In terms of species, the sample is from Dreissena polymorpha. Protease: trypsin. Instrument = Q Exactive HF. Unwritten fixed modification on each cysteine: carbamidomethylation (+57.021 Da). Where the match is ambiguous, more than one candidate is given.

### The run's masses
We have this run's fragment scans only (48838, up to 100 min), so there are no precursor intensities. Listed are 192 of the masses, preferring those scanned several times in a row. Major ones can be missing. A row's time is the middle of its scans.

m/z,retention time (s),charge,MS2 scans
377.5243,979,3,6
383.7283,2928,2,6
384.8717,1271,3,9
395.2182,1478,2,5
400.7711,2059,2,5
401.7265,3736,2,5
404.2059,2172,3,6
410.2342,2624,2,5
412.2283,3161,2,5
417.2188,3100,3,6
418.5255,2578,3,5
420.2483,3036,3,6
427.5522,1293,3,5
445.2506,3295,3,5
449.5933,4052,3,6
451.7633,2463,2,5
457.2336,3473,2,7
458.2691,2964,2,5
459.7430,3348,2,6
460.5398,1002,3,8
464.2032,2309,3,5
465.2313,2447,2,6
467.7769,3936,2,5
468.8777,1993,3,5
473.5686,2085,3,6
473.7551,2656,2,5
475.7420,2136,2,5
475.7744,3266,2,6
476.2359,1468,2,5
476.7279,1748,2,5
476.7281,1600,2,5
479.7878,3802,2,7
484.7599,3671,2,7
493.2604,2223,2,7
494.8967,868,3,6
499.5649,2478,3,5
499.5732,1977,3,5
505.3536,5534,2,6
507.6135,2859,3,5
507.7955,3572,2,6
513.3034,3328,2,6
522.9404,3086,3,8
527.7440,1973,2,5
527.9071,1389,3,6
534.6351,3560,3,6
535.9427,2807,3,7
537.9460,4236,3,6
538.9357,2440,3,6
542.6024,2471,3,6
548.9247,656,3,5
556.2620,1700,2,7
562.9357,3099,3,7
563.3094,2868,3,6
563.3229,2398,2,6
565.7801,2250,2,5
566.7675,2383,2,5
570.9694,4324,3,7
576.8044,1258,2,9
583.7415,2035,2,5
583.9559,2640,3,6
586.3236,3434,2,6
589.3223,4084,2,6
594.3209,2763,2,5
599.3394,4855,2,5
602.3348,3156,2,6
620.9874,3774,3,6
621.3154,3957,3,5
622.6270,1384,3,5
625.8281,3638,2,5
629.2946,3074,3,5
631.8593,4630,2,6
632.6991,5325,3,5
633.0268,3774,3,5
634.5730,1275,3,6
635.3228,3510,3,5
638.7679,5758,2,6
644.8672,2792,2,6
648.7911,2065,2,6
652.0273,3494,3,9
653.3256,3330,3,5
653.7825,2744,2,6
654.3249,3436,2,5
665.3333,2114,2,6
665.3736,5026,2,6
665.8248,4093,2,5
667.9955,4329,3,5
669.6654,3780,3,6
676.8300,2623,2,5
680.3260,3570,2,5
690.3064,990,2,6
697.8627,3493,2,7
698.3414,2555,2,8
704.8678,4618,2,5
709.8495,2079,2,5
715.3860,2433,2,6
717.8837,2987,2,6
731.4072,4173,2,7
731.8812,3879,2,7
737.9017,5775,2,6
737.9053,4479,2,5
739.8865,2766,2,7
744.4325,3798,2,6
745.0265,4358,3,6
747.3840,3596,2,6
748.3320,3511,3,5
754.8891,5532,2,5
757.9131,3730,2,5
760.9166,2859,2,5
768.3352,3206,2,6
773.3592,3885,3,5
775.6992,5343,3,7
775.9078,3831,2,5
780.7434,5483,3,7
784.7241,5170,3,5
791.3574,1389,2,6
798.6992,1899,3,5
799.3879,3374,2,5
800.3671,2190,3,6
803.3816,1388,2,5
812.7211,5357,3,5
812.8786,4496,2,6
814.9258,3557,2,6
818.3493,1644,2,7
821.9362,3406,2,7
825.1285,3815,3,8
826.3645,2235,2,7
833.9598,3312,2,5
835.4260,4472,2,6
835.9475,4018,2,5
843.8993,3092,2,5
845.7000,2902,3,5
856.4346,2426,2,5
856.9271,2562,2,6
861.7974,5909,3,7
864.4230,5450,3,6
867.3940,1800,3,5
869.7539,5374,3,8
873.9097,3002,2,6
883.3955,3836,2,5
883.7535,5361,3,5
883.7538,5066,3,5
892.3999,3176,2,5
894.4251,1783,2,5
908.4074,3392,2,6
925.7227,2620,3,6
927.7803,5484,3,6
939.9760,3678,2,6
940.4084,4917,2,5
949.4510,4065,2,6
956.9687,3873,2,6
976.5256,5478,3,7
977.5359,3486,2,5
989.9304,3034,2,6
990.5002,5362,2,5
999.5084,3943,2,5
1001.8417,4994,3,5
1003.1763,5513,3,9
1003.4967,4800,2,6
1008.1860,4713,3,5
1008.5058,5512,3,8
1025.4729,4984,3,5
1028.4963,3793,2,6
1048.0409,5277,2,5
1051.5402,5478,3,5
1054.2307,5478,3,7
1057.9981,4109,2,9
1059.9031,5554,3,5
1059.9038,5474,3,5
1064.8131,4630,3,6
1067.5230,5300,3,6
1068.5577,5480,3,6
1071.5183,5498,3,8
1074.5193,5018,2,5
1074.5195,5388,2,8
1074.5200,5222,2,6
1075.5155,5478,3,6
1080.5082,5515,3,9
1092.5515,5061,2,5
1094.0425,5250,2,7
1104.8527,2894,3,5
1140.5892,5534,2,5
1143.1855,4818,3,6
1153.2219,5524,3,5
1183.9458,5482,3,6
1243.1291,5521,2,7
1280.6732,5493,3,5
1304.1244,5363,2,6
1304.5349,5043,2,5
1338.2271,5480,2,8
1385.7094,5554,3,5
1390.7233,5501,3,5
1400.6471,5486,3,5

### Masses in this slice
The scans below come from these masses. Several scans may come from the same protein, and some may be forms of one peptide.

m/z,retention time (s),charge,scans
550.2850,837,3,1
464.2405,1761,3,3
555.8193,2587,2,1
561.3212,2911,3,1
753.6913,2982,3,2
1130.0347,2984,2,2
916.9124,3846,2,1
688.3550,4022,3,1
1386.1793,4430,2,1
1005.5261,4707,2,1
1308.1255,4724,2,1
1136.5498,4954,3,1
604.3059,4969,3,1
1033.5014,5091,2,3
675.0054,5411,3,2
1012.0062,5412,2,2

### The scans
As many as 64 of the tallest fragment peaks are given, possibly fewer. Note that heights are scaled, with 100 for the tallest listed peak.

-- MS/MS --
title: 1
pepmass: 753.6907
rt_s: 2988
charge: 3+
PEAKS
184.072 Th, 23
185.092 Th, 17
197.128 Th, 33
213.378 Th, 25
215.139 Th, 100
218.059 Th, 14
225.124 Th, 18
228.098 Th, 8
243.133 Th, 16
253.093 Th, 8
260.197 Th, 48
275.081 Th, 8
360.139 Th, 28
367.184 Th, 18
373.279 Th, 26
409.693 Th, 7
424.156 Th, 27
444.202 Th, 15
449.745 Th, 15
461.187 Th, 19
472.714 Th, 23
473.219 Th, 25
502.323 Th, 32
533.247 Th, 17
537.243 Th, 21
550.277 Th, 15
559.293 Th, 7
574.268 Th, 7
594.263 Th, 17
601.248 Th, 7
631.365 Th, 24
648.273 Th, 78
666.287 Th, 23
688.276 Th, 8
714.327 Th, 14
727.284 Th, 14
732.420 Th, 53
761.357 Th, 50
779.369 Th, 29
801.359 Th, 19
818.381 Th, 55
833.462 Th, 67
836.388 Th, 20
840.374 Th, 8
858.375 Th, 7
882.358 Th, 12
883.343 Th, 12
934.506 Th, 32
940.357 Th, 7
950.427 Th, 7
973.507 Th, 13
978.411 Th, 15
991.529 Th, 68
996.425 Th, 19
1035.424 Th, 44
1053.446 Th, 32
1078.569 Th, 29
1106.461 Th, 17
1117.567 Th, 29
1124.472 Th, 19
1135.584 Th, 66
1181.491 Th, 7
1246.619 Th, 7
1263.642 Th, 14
Interpretation: EIGNHDLGCGAGSGTTTEEILK
Posterior probability: 99%
Protein: NTR domain-containing protein (DPMN_172131, A0A9D4E2J1)
Explained peaks: a2 (215.139), int. GC (218.059), b2-H2O (225.124), b2 (243.133), int. HD (253.093), y2 (260.197), int. GCG (275.081), int. TEE (360.139), y3 (373.279), b8-H2O++ (409.693), int. GNHD (424.156), int. TTEE (461.187), y4 (502.323), b5-H2O (533.247), y11-H2O++ (559.293), y5 (631.365), b6-H2O (648.273), b6 (666.287), y6 (732.420), b7-H2O (761.357), b7 (779.369), b8-H2O (818.381), y7 (833.462), b8 (836.388), y8 (934.506), b9-H2O (978.411), y9 (991.529), b9 (996.425), b10-H2O (1035.424), b10 (1053.446), y10 (1078.569), b11-H2O (1106.461), y11-H2O (1117.567), b11 (1124.472), y11 (1135.584), b12 (1181.491), y13-NH3 (1246.619), y13 (1263.642)

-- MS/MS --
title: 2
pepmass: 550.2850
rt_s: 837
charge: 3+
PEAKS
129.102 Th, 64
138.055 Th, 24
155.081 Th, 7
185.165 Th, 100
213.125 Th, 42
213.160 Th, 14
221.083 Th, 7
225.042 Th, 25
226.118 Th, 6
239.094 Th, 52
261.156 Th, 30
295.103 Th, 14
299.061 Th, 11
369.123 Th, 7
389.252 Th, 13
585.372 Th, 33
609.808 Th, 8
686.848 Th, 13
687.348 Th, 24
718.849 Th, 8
Interpretation: VLAM[Oxidation]DENM[Oxidation]KPVKNK
Posterior probability: 90%
Protein: NTR domain-containing protein (DPMN_172131, A0A9D4E2J1)
Explained peaks: y1-H2O (129.102), a2 (185.165), b2 (213.160), y2 (261.156), y3 (389.252), y5 (585.372), y10++ (609.808), y12-CH4SO++ (686.848), y12++ (718.849)

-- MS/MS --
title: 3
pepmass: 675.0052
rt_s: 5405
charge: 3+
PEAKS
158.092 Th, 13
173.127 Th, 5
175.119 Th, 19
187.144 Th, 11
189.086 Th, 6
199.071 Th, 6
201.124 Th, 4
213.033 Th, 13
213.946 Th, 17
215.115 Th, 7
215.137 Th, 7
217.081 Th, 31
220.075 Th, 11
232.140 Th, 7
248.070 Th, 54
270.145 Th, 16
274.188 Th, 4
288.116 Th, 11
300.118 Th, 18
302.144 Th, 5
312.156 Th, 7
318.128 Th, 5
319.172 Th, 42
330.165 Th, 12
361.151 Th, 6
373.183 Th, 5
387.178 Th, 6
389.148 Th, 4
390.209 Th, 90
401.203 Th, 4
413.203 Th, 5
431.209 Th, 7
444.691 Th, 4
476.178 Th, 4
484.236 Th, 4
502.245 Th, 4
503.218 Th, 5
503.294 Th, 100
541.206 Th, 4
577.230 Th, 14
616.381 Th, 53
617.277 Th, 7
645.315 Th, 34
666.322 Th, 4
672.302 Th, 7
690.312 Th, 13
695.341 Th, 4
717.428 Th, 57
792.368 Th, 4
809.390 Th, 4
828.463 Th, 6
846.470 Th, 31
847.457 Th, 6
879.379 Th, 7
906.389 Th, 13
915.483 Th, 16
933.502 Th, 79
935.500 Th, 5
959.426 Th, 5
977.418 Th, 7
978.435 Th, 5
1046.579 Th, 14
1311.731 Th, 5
Interpretation: SCLDTLTDALSETLLASGR
Posterior probability: 99%
Protein: NTR domain-containing protein (DPMN_172131, A0A9D4E2J1)
Explained peaks: y1-NH3 (158.092), int. LS-CO (173.127), y1 (175.119), int. DT-CO (189.086), int. DT-H2O (199.071), int. LS (201.124), y2-NH3 (215.115), int. DT (217.081), a2 (220.075), y2 (232.140), b2 (248.070), int. TDA (288.116), int. SET-H2O (300.118), y3-NH3 (302.144), int. LDT-H2O (312.156), int. SET (318.128), y3 (319.172), int. LDT (330.165), b3 (361.151), y4-NH3 (373.183), int. CLD (389.148), y4 (390.209), int. LTDA (401.203), b4 (476.178), y5 (503.294), b5 (577.230), y6 (616.381), b6-H2O (672.302), b6 (690.312), y7 (717.428), y8-H2O (828.463), y8 (846.470), b8 (906.389), y9-H2O (915.483), y9 (933.502), b9-H2O (959.426), b9 (977.418), y10 (1046.579)

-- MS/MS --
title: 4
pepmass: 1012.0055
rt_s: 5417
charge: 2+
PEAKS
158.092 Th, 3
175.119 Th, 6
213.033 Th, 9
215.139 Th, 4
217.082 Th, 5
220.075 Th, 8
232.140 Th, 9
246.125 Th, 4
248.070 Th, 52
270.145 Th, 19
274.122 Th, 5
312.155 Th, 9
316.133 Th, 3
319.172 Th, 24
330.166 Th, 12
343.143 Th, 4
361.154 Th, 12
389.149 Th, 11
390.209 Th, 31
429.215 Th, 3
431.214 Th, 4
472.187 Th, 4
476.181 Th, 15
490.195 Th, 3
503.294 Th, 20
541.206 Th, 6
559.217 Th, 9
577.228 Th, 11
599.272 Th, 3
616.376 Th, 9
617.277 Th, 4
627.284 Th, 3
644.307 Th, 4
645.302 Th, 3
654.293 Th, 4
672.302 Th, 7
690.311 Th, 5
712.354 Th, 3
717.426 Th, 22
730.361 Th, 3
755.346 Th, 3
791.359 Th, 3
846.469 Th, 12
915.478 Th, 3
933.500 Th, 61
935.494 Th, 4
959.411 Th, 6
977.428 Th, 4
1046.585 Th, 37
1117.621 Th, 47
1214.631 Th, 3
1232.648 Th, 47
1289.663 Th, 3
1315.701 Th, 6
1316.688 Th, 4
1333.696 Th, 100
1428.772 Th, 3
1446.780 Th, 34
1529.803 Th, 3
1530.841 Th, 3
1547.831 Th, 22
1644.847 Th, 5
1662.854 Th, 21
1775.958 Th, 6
Same neutral mass as scan 3, in a different charge state and at about the same time. Recurring here: scan 3's y3, y4, y5, y6, y7, y8, y9 and y10.
Interpretation: SCLDTLTDALSETLLASGR
Posterior probability: 99%
Protein: NTR domain-containing protein (DPMN_172131, A0A9D4E2J1)
Explained peaks: y1-NH3 (158.092), y1 (175.119), int. TL (215.139), int. DT (217.082), a2 (220.075), y2 (232.140), int. CL-CO (246.125), b2 (248.070), int. CL (274.122), int. LDT-H2O (312.155), y3 (319.172), int. LDT (330.166), b3-H2O (343.143), b3 (361.154), int. CLD (389.149), y4 (390.209), int. DTLT (431.214), b4 (476.181), int. CLDT (490.195), y5 (503.294), b5-H2O (559.217), b5 (577.228), y6 (616.376), b6-H2O (672.302), b6 (690.311), y7 (717.426), b7 (791.359), y8 (846.469), y9 (933.500), b9-H2O (959.411), b9 (977.428), y10 (1046.585), y11 (1117.621), y12-H2O (1214.631), y12 (1232.648), y13 (1333.696), y14-H2O (1428.772), y14 (1446.780), y15-H2O (1529.803), y15 (1547.831), y16-H2O (1644.847), y16 (1662.854)

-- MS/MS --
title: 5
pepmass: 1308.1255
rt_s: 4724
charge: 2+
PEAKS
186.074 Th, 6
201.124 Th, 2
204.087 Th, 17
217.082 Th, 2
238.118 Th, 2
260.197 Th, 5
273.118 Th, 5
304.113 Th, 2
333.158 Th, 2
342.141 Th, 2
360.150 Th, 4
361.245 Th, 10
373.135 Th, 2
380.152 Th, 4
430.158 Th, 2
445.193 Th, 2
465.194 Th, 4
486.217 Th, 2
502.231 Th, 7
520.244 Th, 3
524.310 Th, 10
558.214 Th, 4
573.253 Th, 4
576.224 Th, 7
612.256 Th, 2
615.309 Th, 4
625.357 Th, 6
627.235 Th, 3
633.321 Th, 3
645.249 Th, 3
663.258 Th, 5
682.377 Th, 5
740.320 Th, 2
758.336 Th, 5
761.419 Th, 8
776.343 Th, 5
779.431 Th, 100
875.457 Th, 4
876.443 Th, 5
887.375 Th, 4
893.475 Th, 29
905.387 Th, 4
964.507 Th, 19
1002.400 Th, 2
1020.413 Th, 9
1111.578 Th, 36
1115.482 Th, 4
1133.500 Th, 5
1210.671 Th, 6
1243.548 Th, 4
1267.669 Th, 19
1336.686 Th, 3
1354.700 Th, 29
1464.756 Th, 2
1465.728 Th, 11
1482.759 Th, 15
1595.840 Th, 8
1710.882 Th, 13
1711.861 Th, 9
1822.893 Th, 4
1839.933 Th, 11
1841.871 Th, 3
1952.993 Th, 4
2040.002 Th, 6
Interpretation: TDSSGQSLEDLQSGVFANPGTYTLK
Posterior probability: 99%
Protein: NTR domain-containing protein (DPMN_172131, A0A9D4E2J1)
Explained peaks: int. SL (201.124), b2 (217.082), y2 (260.197), int. SGQ (273.118), b3 (304.113), int. FAN (333.158), int. SSGQ (360.150), y3 (361.245), b4-H2O (373.135), b5-H2O (430.158), int. SLED (445.193), int. EDLQ (486.217), int. PGTYT (520.244), y4 (524.310), b6-H2O (558.214), b6 (576.224), y5 (625.357), int. PGTYTL (633.321), b7-H2O (645.249), b7 (663.258), y6 (682.377), b8-H2O (758.336), y7-H2O (761.419), b8 (776.343), y7 (779.431), y8-H2O (875.457), y8-NH3 (876.443), b9-H2O (887.375), y8 (893.475), b9 (905.387), y9 (964.507), b10-H2O (1002.400), b10 (1020.413), y10 (1111.578), b11-H2O (1115.482), b11 (1133.500), b12-H2O (1243.548), y12 (1267.669), y13-H2O (1336.686), y13 (1354.700), y14-H2O (1464.756), y14-NH3 (1465.728), y14 (1482.759), y15 (1595.840), y16 (1710.882), y17-NH3 (1822.893), y17 (1839.933), y18 (1952.993)

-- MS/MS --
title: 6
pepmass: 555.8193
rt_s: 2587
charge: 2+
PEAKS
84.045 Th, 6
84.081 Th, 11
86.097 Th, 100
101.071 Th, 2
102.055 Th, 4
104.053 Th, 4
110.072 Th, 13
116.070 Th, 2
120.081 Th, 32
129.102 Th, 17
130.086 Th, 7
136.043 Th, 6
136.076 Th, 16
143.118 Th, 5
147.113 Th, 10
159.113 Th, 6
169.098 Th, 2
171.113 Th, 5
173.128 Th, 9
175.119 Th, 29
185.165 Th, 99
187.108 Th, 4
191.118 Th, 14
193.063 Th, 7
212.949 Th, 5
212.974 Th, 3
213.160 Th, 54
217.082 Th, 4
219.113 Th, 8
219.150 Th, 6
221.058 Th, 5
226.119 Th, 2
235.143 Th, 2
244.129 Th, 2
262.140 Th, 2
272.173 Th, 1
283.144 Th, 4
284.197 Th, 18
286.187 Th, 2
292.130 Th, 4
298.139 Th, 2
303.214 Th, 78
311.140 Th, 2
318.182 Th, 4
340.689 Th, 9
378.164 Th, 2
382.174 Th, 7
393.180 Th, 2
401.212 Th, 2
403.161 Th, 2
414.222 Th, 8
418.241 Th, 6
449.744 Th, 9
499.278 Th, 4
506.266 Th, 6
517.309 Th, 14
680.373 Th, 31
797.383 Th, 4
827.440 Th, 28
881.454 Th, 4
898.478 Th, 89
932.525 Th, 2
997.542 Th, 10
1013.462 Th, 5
Interpretation: IVAFYVDKR
Posterior probability: 99%
Protein: NTR domain-containing protein (DPMN_172131, A0A9D4E2J1)
Explained peaks: immonium K-NH3 (84.081), immonium L/I (86.097), immonium F (120.081), immonium Y (136.076), int. VA-CO (143.118), int. VA (171.113), y1 (175.119), a2 (185.165), int. AF-CO (191.118), b2 (213.160), int. AF (219.113), int. DK (244.129), int. FY-CO (283.144), b3 (284.197), y2-NH3 (286.187), y2 (303.214), int. FY (311.140), int. VAF (318.182), y5++ (340.689), int. YVD (378.164), int. AFY (382.174), y3-NH3 (401.212), y6++ (414.222), y3 (418.241), y7++ (449.744), y8++ (499.278), y4 (517.309), y5 (680.373), y6 (827.440), y7-NH3 (881.454), y7 (898.478), y8 (997.542)

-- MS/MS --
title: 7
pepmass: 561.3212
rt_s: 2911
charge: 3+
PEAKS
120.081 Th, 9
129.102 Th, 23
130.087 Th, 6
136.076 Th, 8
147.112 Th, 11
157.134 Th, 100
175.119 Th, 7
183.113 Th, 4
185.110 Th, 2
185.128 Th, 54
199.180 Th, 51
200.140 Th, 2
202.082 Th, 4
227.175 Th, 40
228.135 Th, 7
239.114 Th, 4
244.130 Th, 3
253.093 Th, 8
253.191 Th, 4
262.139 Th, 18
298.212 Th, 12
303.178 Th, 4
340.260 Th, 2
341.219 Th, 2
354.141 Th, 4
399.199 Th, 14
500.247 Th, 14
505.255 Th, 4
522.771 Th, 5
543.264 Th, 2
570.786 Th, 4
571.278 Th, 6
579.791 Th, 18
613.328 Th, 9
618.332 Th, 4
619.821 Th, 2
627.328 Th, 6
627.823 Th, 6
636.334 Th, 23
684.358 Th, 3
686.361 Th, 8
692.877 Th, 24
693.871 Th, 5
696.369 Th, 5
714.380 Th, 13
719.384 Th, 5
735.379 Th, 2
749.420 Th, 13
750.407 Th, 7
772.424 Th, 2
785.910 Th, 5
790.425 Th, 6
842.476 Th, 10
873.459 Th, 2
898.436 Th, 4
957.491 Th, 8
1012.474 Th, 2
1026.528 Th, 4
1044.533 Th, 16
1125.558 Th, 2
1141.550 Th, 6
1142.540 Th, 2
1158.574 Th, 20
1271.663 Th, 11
Interpretation: ALLLLNSDKTLTHDK
Posterior probability: 99%
Protein: NTR domain-containing protein (DPMN_172131, A0A9D4E2J1)
Explained peaks: y1-H2O (129.102), y1-NH3 (130.087), y1 (147.112), a2 (157.134), b2 (185.128), int. LL-CO (199.180), int. LN-CO (200.140), int. NS (202.082), int. LL (227.175), int. LN (228.135), int. TH (239.114), y2-H2O (244.130), int. HD (253.093), y2 (262.139), b3 (298.212), int. LLL (340.260), int. LLN (341.219), int. THD (354.141), y3 (399.199), y4 (500.247), y9++ (522.771), y10-H2O++ (570.786), y10-NH3++ (571.278), y10++ (579.791), y5 (613.328), y11-H2O++ (627.328), y11-NH3++ (627.823), y11++ (636.334), y12-NH3++ (684.358), y12++ (692.877), y6-H2O (696.369), y6 (714.380), y13++ (749.420), y7 (842.476), y8 (957.491), y9-H2O (1026.528), y9 (1044.533), y10-NH3 (1141.550), y10 (1158.574), y11 (1271.663)

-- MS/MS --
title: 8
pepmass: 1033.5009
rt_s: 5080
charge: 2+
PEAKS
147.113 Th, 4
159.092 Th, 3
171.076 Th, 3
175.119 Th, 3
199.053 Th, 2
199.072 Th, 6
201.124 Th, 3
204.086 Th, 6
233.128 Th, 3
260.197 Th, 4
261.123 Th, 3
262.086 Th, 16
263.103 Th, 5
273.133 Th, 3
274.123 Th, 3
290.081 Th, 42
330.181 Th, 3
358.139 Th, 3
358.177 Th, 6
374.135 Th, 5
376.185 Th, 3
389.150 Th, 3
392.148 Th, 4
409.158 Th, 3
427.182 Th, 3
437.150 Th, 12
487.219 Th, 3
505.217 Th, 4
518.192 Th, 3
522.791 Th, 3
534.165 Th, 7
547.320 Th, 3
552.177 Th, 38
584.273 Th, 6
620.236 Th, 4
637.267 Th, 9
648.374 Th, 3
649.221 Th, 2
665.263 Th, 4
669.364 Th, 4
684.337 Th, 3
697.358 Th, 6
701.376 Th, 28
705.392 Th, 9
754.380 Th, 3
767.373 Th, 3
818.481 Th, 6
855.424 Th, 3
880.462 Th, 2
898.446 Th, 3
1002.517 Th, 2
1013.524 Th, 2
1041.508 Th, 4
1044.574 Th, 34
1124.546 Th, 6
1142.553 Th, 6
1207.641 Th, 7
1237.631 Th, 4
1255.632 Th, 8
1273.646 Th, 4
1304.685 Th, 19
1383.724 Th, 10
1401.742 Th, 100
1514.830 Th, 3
Interpretation: CDFELPP[Oxidation]FPEIGTWTIK
Posterior probability: 50%
Lower-ranked matches: something else (confidence 50%)
Protein: NTR domain-containing protein (DPMN_172131, A0A9D4E2J1), if the peptide is right
Explained peaks: y1 (147.113), immonium W (159.092), int. P[Oxidation]F-CO (233.128), y2 (260.197), int. P[Oxidation]F (261.123), int. DF (263.103), int. PP[Oxidation]F (358.177), int. DFE-H2O (374.135), int. DFE (392.148), int. P[Oxidation]FPE (487.219), y9++ (522.791), b4-H2O (534.165), y4 (547.320), b4 (552.177), int. PP[Oxidation]FPE (584.273), a5 (637.267), y5 (648.374), b5 (665.263), int. PEIGTW (684.337), int. PP[Oxidation]FPEI (697.358), y12++ (701.376), y6 (705.392), y7 (818.481), y9 (1044.574), y11 (1304.685), y12-H2O (1383.724), y12 (1401.742), y13 (1514.830)

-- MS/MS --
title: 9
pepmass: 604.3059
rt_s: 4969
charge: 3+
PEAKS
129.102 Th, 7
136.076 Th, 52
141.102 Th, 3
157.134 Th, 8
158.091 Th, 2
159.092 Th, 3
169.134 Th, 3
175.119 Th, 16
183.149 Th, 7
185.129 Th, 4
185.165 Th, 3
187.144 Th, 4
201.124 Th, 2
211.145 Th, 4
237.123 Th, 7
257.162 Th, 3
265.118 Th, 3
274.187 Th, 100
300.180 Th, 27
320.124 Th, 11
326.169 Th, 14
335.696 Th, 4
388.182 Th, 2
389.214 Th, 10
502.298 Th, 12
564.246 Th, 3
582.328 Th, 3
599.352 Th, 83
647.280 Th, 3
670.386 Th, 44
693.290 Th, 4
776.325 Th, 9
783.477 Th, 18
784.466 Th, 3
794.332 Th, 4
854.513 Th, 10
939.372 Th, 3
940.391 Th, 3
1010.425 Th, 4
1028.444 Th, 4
Interpretation: FGDMLETYAIAPIDVR
Posterior probability: 99%
Protein: NTR domain-containing protein (DPMN_172131, A0A9D4E2J1)
Explained peaks: immonium Y (136.076), int. AI-CO (157.134), y1-NH3 (158.091), y1 (175.119), int. PI-CO (183.149), int. AI (185.129), int. PI (211.145), int. TY-CO (237.123), y2-NH3 (257.162), int. TY (265.118), y2 (274.187), y5++ (300.180), b3 (320.124), int. PID (326.169), y6++ (335.696), y3 (389.214), y4 (502.298), b5 (564.246), y5-NH3 (582.328), y5 (599.352), y6 (670.386), b6 (693.290), b7-H2O (776.325), y7 (783.477), b7 (794.332), y8 (854.513), b9-H2O (1010.425), b9 (1028.444)

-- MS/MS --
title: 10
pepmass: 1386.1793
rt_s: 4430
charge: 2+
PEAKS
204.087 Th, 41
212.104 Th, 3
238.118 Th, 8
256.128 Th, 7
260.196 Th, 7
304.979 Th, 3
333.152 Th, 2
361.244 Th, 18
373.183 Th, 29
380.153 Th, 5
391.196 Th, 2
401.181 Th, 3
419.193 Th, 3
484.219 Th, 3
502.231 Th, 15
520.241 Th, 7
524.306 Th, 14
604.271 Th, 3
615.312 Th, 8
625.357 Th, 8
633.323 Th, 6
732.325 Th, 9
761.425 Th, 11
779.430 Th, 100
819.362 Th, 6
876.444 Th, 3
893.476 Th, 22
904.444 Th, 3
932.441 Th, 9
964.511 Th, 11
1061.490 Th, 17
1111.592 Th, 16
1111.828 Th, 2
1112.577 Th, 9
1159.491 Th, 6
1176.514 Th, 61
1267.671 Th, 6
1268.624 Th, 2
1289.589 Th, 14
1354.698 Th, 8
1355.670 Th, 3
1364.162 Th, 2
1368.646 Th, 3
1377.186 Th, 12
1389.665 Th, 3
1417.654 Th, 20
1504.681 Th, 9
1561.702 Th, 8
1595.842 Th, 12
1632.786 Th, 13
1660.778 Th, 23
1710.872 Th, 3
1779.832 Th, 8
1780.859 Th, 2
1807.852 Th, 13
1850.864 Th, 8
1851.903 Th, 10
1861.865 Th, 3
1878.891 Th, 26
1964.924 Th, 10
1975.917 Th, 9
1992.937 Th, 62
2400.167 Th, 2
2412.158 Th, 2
Compared with scan 5, the neutral mass is about 156.11 Da heavier. Recurring here: scan 5's y7, y8, y9, y10, y12, y13, y15 and y16. Moved by the same mass: scan 5's b2 to 373.183 (b3 here), b6 to 732.325 (b7 here), b7 to 819.362 (b8 here), b8 to 932.441 (b9 here), b9 to 1061.490 (b10 here).
Interpretation: RTDSSGQSLEDLQSGVFANPGTYTLK
Posterior probability: 99%
Protein: NTR domain-containing protein (DPMN_172131, A0A9D4E2J1)
Explained peaks: int. NP (212.104), int. PGT-H2O (238.118), int. PGT (256.128), y2 (260.196), y3 (361.244), b3 (373.183), int. SGVF (391.196), int. PGTY (419.193), int. PGTYT (520.241), y4 (524.306), b6 (604.271), y5 (625.357), int. PGTYTL (633.323), b7 (732.325), y7-H2O (761.425), y7 (779.430), b8 (819.362), y8-NH3 (876.444), y8 (893.476), b17++ (904.444), b9 (932.441), y9 (964.511), b10 (1061.490), y10 (1111.592), b11-NH3 (1159.491), b11 (1176.514), y12 (1267.671), b12 (1289.589), y13 (1354.698), precursor-H2O++ (1377.186), a13 (1389.665), b13 (1417.654), b14 (1504.681), b15 (1561.702), y15 (1595.842), a16 (1632.786), b16 (1660.778), y16 (1710.872), b17 (1807.852), b18-NH3 (1861.865), b18 (1878.891), a19 (1964.924), b19-NH3 (1975.917), b19 (1992.937)

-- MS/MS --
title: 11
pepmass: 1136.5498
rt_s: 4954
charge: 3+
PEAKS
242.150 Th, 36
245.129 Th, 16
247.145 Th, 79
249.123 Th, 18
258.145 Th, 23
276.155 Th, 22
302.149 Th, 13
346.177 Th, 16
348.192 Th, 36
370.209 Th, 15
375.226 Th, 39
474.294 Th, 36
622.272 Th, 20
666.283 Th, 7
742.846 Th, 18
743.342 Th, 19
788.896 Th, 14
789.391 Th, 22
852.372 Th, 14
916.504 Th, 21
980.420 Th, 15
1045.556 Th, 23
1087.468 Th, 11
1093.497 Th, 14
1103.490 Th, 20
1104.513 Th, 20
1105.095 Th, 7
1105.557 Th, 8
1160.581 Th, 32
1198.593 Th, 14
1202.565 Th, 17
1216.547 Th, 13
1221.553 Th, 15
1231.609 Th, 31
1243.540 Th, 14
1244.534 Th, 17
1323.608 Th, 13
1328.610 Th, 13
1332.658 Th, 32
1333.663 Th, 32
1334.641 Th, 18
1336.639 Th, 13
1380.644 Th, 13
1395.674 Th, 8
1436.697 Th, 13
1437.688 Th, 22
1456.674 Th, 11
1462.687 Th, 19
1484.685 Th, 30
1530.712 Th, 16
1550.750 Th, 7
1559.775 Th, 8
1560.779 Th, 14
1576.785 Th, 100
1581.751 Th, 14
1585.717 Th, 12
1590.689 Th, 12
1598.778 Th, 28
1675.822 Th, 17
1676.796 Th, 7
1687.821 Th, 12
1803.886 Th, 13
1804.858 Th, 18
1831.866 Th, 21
Interpretation: VFTPGFSNYGEQIQLQPFTADETNNIVVEK with a sodium ion in place of a proton (+21.982 Da); the site is not settled
Posterior probability: 40%
Lower-ranked matches: something else (confidence 60%)
Protein: NTR domain-containing protein (DPMN_172131, A0A9D4E2J1), if the peptide is right
Explained peaks: int. QI (242.150), int. PF (245.129), b2 (247.145), int. FT (249.123), y2-H2O (258.145), y2 (276.155), int. PGF (302.149), int. FTP (346.177), b3 (348.192), int. QIQ (370.209), y3 (375.226), y4 (474.294), y14++ (788.896), y14++ isotope (789.391), y8 (916.504), y9 (1045.556), y10 (1160.581), y11 (1231.609), y12 (1332.658), y12 isotope (1333.663), y23++ (1336.639), b13 (1462.687), y27++ (1530.712), y14-NH3 (1559.775), y14-NH3 isotope (1560.779), y14 (1576.785), b14 (1590.689), y15-NH3 (1687.821), b16 (1831.866)

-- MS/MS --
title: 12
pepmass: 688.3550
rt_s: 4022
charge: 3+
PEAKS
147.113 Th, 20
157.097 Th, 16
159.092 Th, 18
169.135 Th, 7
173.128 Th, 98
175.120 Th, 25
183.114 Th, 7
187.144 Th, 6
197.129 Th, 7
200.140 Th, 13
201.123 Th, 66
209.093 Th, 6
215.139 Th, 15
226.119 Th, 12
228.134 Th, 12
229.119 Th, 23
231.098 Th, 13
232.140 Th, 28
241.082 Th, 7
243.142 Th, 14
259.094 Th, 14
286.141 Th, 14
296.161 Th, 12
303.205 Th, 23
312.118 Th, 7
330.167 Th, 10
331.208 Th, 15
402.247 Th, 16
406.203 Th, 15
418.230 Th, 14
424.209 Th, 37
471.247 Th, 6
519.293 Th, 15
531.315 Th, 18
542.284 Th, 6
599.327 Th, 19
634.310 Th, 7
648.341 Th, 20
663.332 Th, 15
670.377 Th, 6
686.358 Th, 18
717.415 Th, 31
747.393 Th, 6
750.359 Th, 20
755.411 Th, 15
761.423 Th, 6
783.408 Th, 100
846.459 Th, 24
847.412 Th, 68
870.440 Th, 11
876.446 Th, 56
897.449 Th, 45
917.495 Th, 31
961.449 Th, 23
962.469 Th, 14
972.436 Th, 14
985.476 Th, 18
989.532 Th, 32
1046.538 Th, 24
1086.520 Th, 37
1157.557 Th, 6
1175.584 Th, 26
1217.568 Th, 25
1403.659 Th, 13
Interpretation: NKYLEIDLINPSNM[Oxidation]AVGR
Posterior probability: 99%
Protein: NTR domain-containing protein (DPMN_172131, A0A9D4E2J1)
Explained peaks: y1 (175.120), b2-NH3 (226.119), int. AVG (228.134), y2 (232.140), b2 (243.142), y3 (331.208), y4 (402.247), b3 (406.203), y8++ (424.209), int. LEID (471.247), b4 (519.293), y6-CH4SO (599.327), b5 (648.341), y6 (663.332), y7-CH4SO (686.358), y7 (750.359), b6 (761.423), y8-CH4SO (783.408), y8 (847.412), b7 (876.446), y9-CH4SO (897.449), y9 (961.449), b8 (989.532)
Probable co-eluting peptide: SLEEAESVLDGVK (2+), giving y1 (147.113), b2 (201.123), y3 (303.205), b3 (330.167), y4 (418.230), y5 (531.315), y7 (717.415), y8 (846.459), y9 (917.495), y10 (1046.538), y11 (1175.584)

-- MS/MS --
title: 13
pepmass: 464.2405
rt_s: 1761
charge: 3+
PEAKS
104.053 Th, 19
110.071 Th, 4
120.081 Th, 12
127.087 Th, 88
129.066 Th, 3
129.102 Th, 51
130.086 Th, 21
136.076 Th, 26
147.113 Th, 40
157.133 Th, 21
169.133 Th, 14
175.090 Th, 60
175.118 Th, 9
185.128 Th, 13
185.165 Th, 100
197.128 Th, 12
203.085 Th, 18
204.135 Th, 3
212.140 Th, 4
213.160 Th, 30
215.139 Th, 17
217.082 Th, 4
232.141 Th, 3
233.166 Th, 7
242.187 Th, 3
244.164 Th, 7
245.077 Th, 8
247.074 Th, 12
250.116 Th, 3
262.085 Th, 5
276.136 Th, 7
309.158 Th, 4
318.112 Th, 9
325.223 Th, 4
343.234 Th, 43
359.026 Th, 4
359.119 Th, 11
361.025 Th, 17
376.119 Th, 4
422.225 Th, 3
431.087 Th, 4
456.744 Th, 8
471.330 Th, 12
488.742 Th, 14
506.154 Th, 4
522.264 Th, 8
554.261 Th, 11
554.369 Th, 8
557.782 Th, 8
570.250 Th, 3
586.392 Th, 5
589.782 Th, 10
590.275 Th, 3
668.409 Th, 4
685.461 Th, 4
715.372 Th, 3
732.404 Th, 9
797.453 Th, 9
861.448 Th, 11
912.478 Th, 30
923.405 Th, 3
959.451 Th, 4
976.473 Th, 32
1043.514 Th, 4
Interpretation: VLAMDENM[Oxidation]KPVK
Posterior probability: 99%
Protein: NTR domain-containing protein (DPMN_172131, A0A9D4E2J1)
Explained peaks: immonium M (104.053), y1-H2O (129.102), y1-NH3 (130.086), y1 (147.113), a2 (185.165), b2 (213.160), int. AMD (318.112), y3-H2O (325.223), y3 (343.234), int. DEN (359.119), int. MDE (376.119), y7-H2O++ (422.225), y8-CH4SO++ (456.744), y4 (471.330), y8++ (488.742), int. DENM[Oxidation] (506.154), y9-CH4SO++ (522.264), y9++ (554.261), y5-CH4SO (554.369), y10-CH4SO++ (557.782), y10++ (589.782), y6-CH4SO (668.409), y6-NH3 (715.372), y6 (732.404), y7-CH4SO (797.453), y7 (861.448), y8-CH4SO (912.478), y8-NH3 (959.451), y8 (976.473), y9-CH4SO (1043.514)

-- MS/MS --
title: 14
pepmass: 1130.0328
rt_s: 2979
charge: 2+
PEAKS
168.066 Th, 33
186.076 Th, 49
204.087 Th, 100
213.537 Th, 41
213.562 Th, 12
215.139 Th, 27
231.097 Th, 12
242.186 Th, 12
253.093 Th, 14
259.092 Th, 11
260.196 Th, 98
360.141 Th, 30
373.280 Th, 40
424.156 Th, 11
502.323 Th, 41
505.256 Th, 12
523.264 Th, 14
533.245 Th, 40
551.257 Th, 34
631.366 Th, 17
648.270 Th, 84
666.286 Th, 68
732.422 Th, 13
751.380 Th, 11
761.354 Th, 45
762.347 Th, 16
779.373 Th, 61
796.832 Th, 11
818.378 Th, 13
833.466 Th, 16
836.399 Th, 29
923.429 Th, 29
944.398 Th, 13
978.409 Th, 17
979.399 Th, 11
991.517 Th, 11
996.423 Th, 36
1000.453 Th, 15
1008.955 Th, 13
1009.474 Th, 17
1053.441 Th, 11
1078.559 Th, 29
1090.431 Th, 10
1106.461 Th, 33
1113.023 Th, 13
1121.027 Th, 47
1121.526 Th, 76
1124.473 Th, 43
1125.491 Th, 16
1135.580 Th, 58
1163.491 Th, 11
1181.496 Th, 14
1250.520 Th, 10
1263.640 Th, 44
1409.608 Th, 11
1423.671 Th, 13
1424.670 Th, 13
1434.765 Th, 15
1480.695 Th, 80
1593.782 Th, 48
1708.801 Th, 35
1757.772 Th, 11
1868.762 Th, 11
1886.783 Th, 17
Same neutral mass as scan 1, at another charge and at about the same time. Recurring here: scan 1's y4, y5, y6, y7, y9, y10, y11 and y13.
Interpretation: EIGNHDLGCGAGSGTTTEEILK
Posterior probability: 99%
Protein: NTR domain-containing protein (DPMN_172131, A0A9D4E2J1)
Explained peaks: a2 (215.139), int. TE (231.097), y2-H2O (242.186), int. HD (253.093), int. EE (259.092), y2 (260.196), int. TEE (360.141), y3 (373.280), int. GNHD (424.156), y4 (502.323), a5 (523.264), b5-H2O (533.245), b5 (551.257), y5 (631.366), b6-H2O (648.270), b6 (666.286), y6 (732.422), b7-H2O (761.354), b7-NH3 (762.347), b7 (779.373), b8-H2O (818.378), y7 (833.466), b8 (836.399), y18++ (923.429), b9-H2O (978.409), b9-NH3 (979.399), y9 (991.517), b9 (996.423), b20++ (1000.453), y20++ (1008.955), b10 (1053.441), y10 (1078.559), b11-H2O (1106.461), precursor-H2O++ (1121.027), precursor-NH3++ (1121.526), b11 (1124.473), y11 (1135.580), b12-H2O (1163.491), b12 (1181.496), b13-H2O (1250.520), y13 (1263.640), y14 (1423.671), y14 isotope (1424.670), y15 (1480.695), y16 (1593.782), y17 (1708.801), b19-H2O (1868.762), b19 (1886.783)

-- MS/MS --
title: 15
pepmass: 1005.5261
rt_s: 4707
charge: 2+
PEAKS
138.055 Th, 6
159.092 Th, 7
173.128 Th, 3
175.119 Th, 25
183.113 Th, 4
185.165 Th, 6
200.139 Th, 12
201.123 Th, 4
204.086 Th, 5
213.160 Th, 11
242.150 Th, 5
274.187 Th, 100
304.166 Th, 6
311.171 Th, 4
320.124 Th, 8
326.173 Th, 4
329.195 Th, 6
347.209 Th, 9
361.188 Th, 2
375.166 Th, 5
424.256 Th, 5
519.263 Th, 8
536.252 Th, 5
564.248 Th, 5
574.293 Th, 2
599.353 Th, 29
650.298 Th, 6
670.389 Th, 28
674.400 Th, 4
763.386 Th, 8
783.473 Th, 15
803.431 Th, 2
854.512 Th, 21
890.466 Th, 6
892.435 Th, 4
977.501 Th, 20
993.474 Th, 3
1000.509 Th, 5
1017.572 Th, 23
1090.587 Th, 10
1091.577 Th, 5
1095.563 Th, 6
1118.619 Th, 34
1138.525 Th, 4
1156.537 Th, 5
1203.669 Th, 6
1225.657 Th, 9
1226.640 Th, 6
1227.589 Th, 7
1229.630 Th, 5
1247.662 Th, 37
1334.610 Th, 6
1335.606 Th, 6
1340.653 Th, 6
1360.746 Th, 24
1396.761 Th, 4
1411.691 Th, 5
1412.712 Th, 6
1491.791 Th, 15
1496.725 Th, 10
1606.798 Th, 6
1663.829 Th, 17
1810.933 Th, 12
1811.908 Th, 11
Relative to scan 9, this peptide measures about 199.14 Da heavier. Shared peaks include scan 9's y1, y2, y5, y6, y7 and y8. Moved by the same mass: scan 9's b3 to 519.263 (b5 here), b5 to 763.386 (b7 here), b6 to 892.435 (b8 here), b7 to 993.474 (b9 here).
Interpretation: AKFGDMLETYAIAPIDVR
Posterior probability: 99%
Protein: NTR domain-containing protein (DPMN_172131, A0A9D4E2J1)
Explained peaks: y1 (175.119), b2-NH3 (183.113), b2 (200.139), y2 (274.187), int. FGD (320.124), int. PID (326.173), b3-H2O (329.195), b3 (347.209), b5 (519.263), y5 (599.353), b6 (650.298), y6 (670.389), b7 (763.386), y7 (783.473), y8 (854.512), b8 (892.435), b9 (993.474), y9 (1017.572), y10 (1118.619), b10-H2O (1138.525), b10 (1156.537), y11 (1247.662), b12 (1340.653), y12 (1360.746), b13 (1411.691), y13 (1491.791), y14 (1606.798), y15 (1663.829)

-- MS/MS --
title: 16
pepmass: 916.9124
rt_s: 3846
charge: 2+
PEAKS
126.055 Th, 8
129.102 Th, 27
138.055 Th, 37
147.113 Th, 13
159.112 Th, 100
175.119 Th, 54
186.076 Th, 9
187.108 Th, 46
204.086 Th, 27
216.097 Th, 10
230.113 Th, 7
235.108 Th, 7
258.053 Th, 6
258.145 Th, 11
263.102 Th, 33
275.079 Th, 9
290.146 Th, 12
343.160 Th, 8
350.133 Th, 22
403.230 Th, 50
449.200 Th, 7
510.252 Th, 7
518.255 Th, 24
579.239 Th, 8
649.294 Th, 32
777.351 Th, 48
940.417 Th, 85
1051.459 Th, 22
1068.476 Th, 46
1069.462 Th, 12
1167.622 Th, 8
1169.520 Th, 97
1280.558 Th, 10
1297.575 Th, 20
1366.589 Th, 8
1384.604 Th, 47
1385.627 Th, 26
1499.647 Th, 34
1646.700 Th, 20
Interpretation: SVFDSQTQYQMDIDR
Posterior probability: 99%
Protein: NTR domain-containing protein (DPMN_172131, A0A9D4E2J1)
Explained peaks: a2 (159.112), y1 (175.119), b2 (187.108), int. SQ (216.097), int. QT (230.113), int. FD-CO (235.108), int. FD (263.102), y2 (290.146), int. FDS (350.133), y3 (403.230), b4 (449.200), y4 (518.255), y5 (649.294), y6 (777.351), y7 (940.417), y8-NH3 (1051.459), y8 (1068.476), y9 (1169.520), y10-NH3 (1280.558), y10 (1297.575), y11-H2O (1366.589), y11 (1384.604), y12 (1499.647), y13 (1646.700)

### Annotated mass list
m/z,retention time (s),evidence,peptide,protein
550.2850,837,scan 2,VLAM[Oxidation]DENM[Oxidation]KPVKNK,NTR domain-containing protein (A0A9D4E2J1)
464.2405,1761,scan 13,VLAMDENM[Oxidation]KPVK,NTR domain-containing protein (A0A9D4E2J1)
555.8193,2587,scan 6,IVAFYVDKR,NTR domain-containing protein (A0A9D4E2J1)
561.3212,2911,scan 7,ALLLLNSDKTLTHDK,NTR domain-containing protein (A0A9D4E2J1)
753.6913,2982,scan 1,EIGNHDLGCGAGSGTTTEEILK,NTR domain-containing protein (A0A9D4E2J1)
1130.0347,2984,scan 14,EIGNHDLGCGAGSGTTTEEILK,NTR domain-containing protein (A0A9D4E2J1)
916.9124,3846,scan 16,SVFDSQTQYQMDIDR,NTR domain-containing protein (A0A9D4E2J1)
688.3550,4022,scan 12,NKYLEIDLINPSNM[Oxidation]AVGR,NTR domain-containing protein (A0A9D4E2J1)
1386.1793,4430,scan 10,RTDSSGQSLEDLQSGVFANPGTYTLK,NTR domain-containing protein (A0A9D4E2J1)
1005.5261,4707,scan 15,AKFGDMLETYAIAPIDVR,NTR domain-containing protein (A0A9D4E2J1)
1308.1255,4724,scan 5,TDSSGQSLEDLQSGVFANPGTYTLK,NTR domain-containing protein (A0A9D4E2J1)
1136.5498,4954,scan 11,VFTPGFSNYGEQIQLQPFTADETNNIVVEK + a sodium ion in place of a proton (+21.982 Da) (site open) (only a guess),"NTR domain-containing protein (A0A9D4E2J1), if the peptide is right"
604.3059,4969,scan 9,FGDMLETYAIAPIDVR,NTR domain-containing protein (A0A9D4E2J1)
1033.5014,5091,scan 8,CDFELPP[Oxidation]FPEIGTWTIK (only a guess),"NTR domain-containing protein (A0A9D4E2J1), if the peptide is right"
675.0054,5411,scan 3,SCLDTLTDALSETLLASGR,NTR domain-containing protein (A0A9D4E2J1)
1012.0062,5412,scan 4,SCLDTLTDALSETLLASGR,NTR domain-containing protein (A0A9D4E2J1)

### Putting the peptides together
- Scans 1, 2, 3, 4, 5, 6, 7, 9, 10, 12, 13, 14, 15 and 16: 12 peptides of NTR domain-containing protein (DPMN_172131, A0A9D4E2J1). These scans cover residues 151-180, 212-229, 410-435, 529-537, 594-608, 612-633 and 741-774 of its 1747 residues. Scans 8 and 11 may belong here too.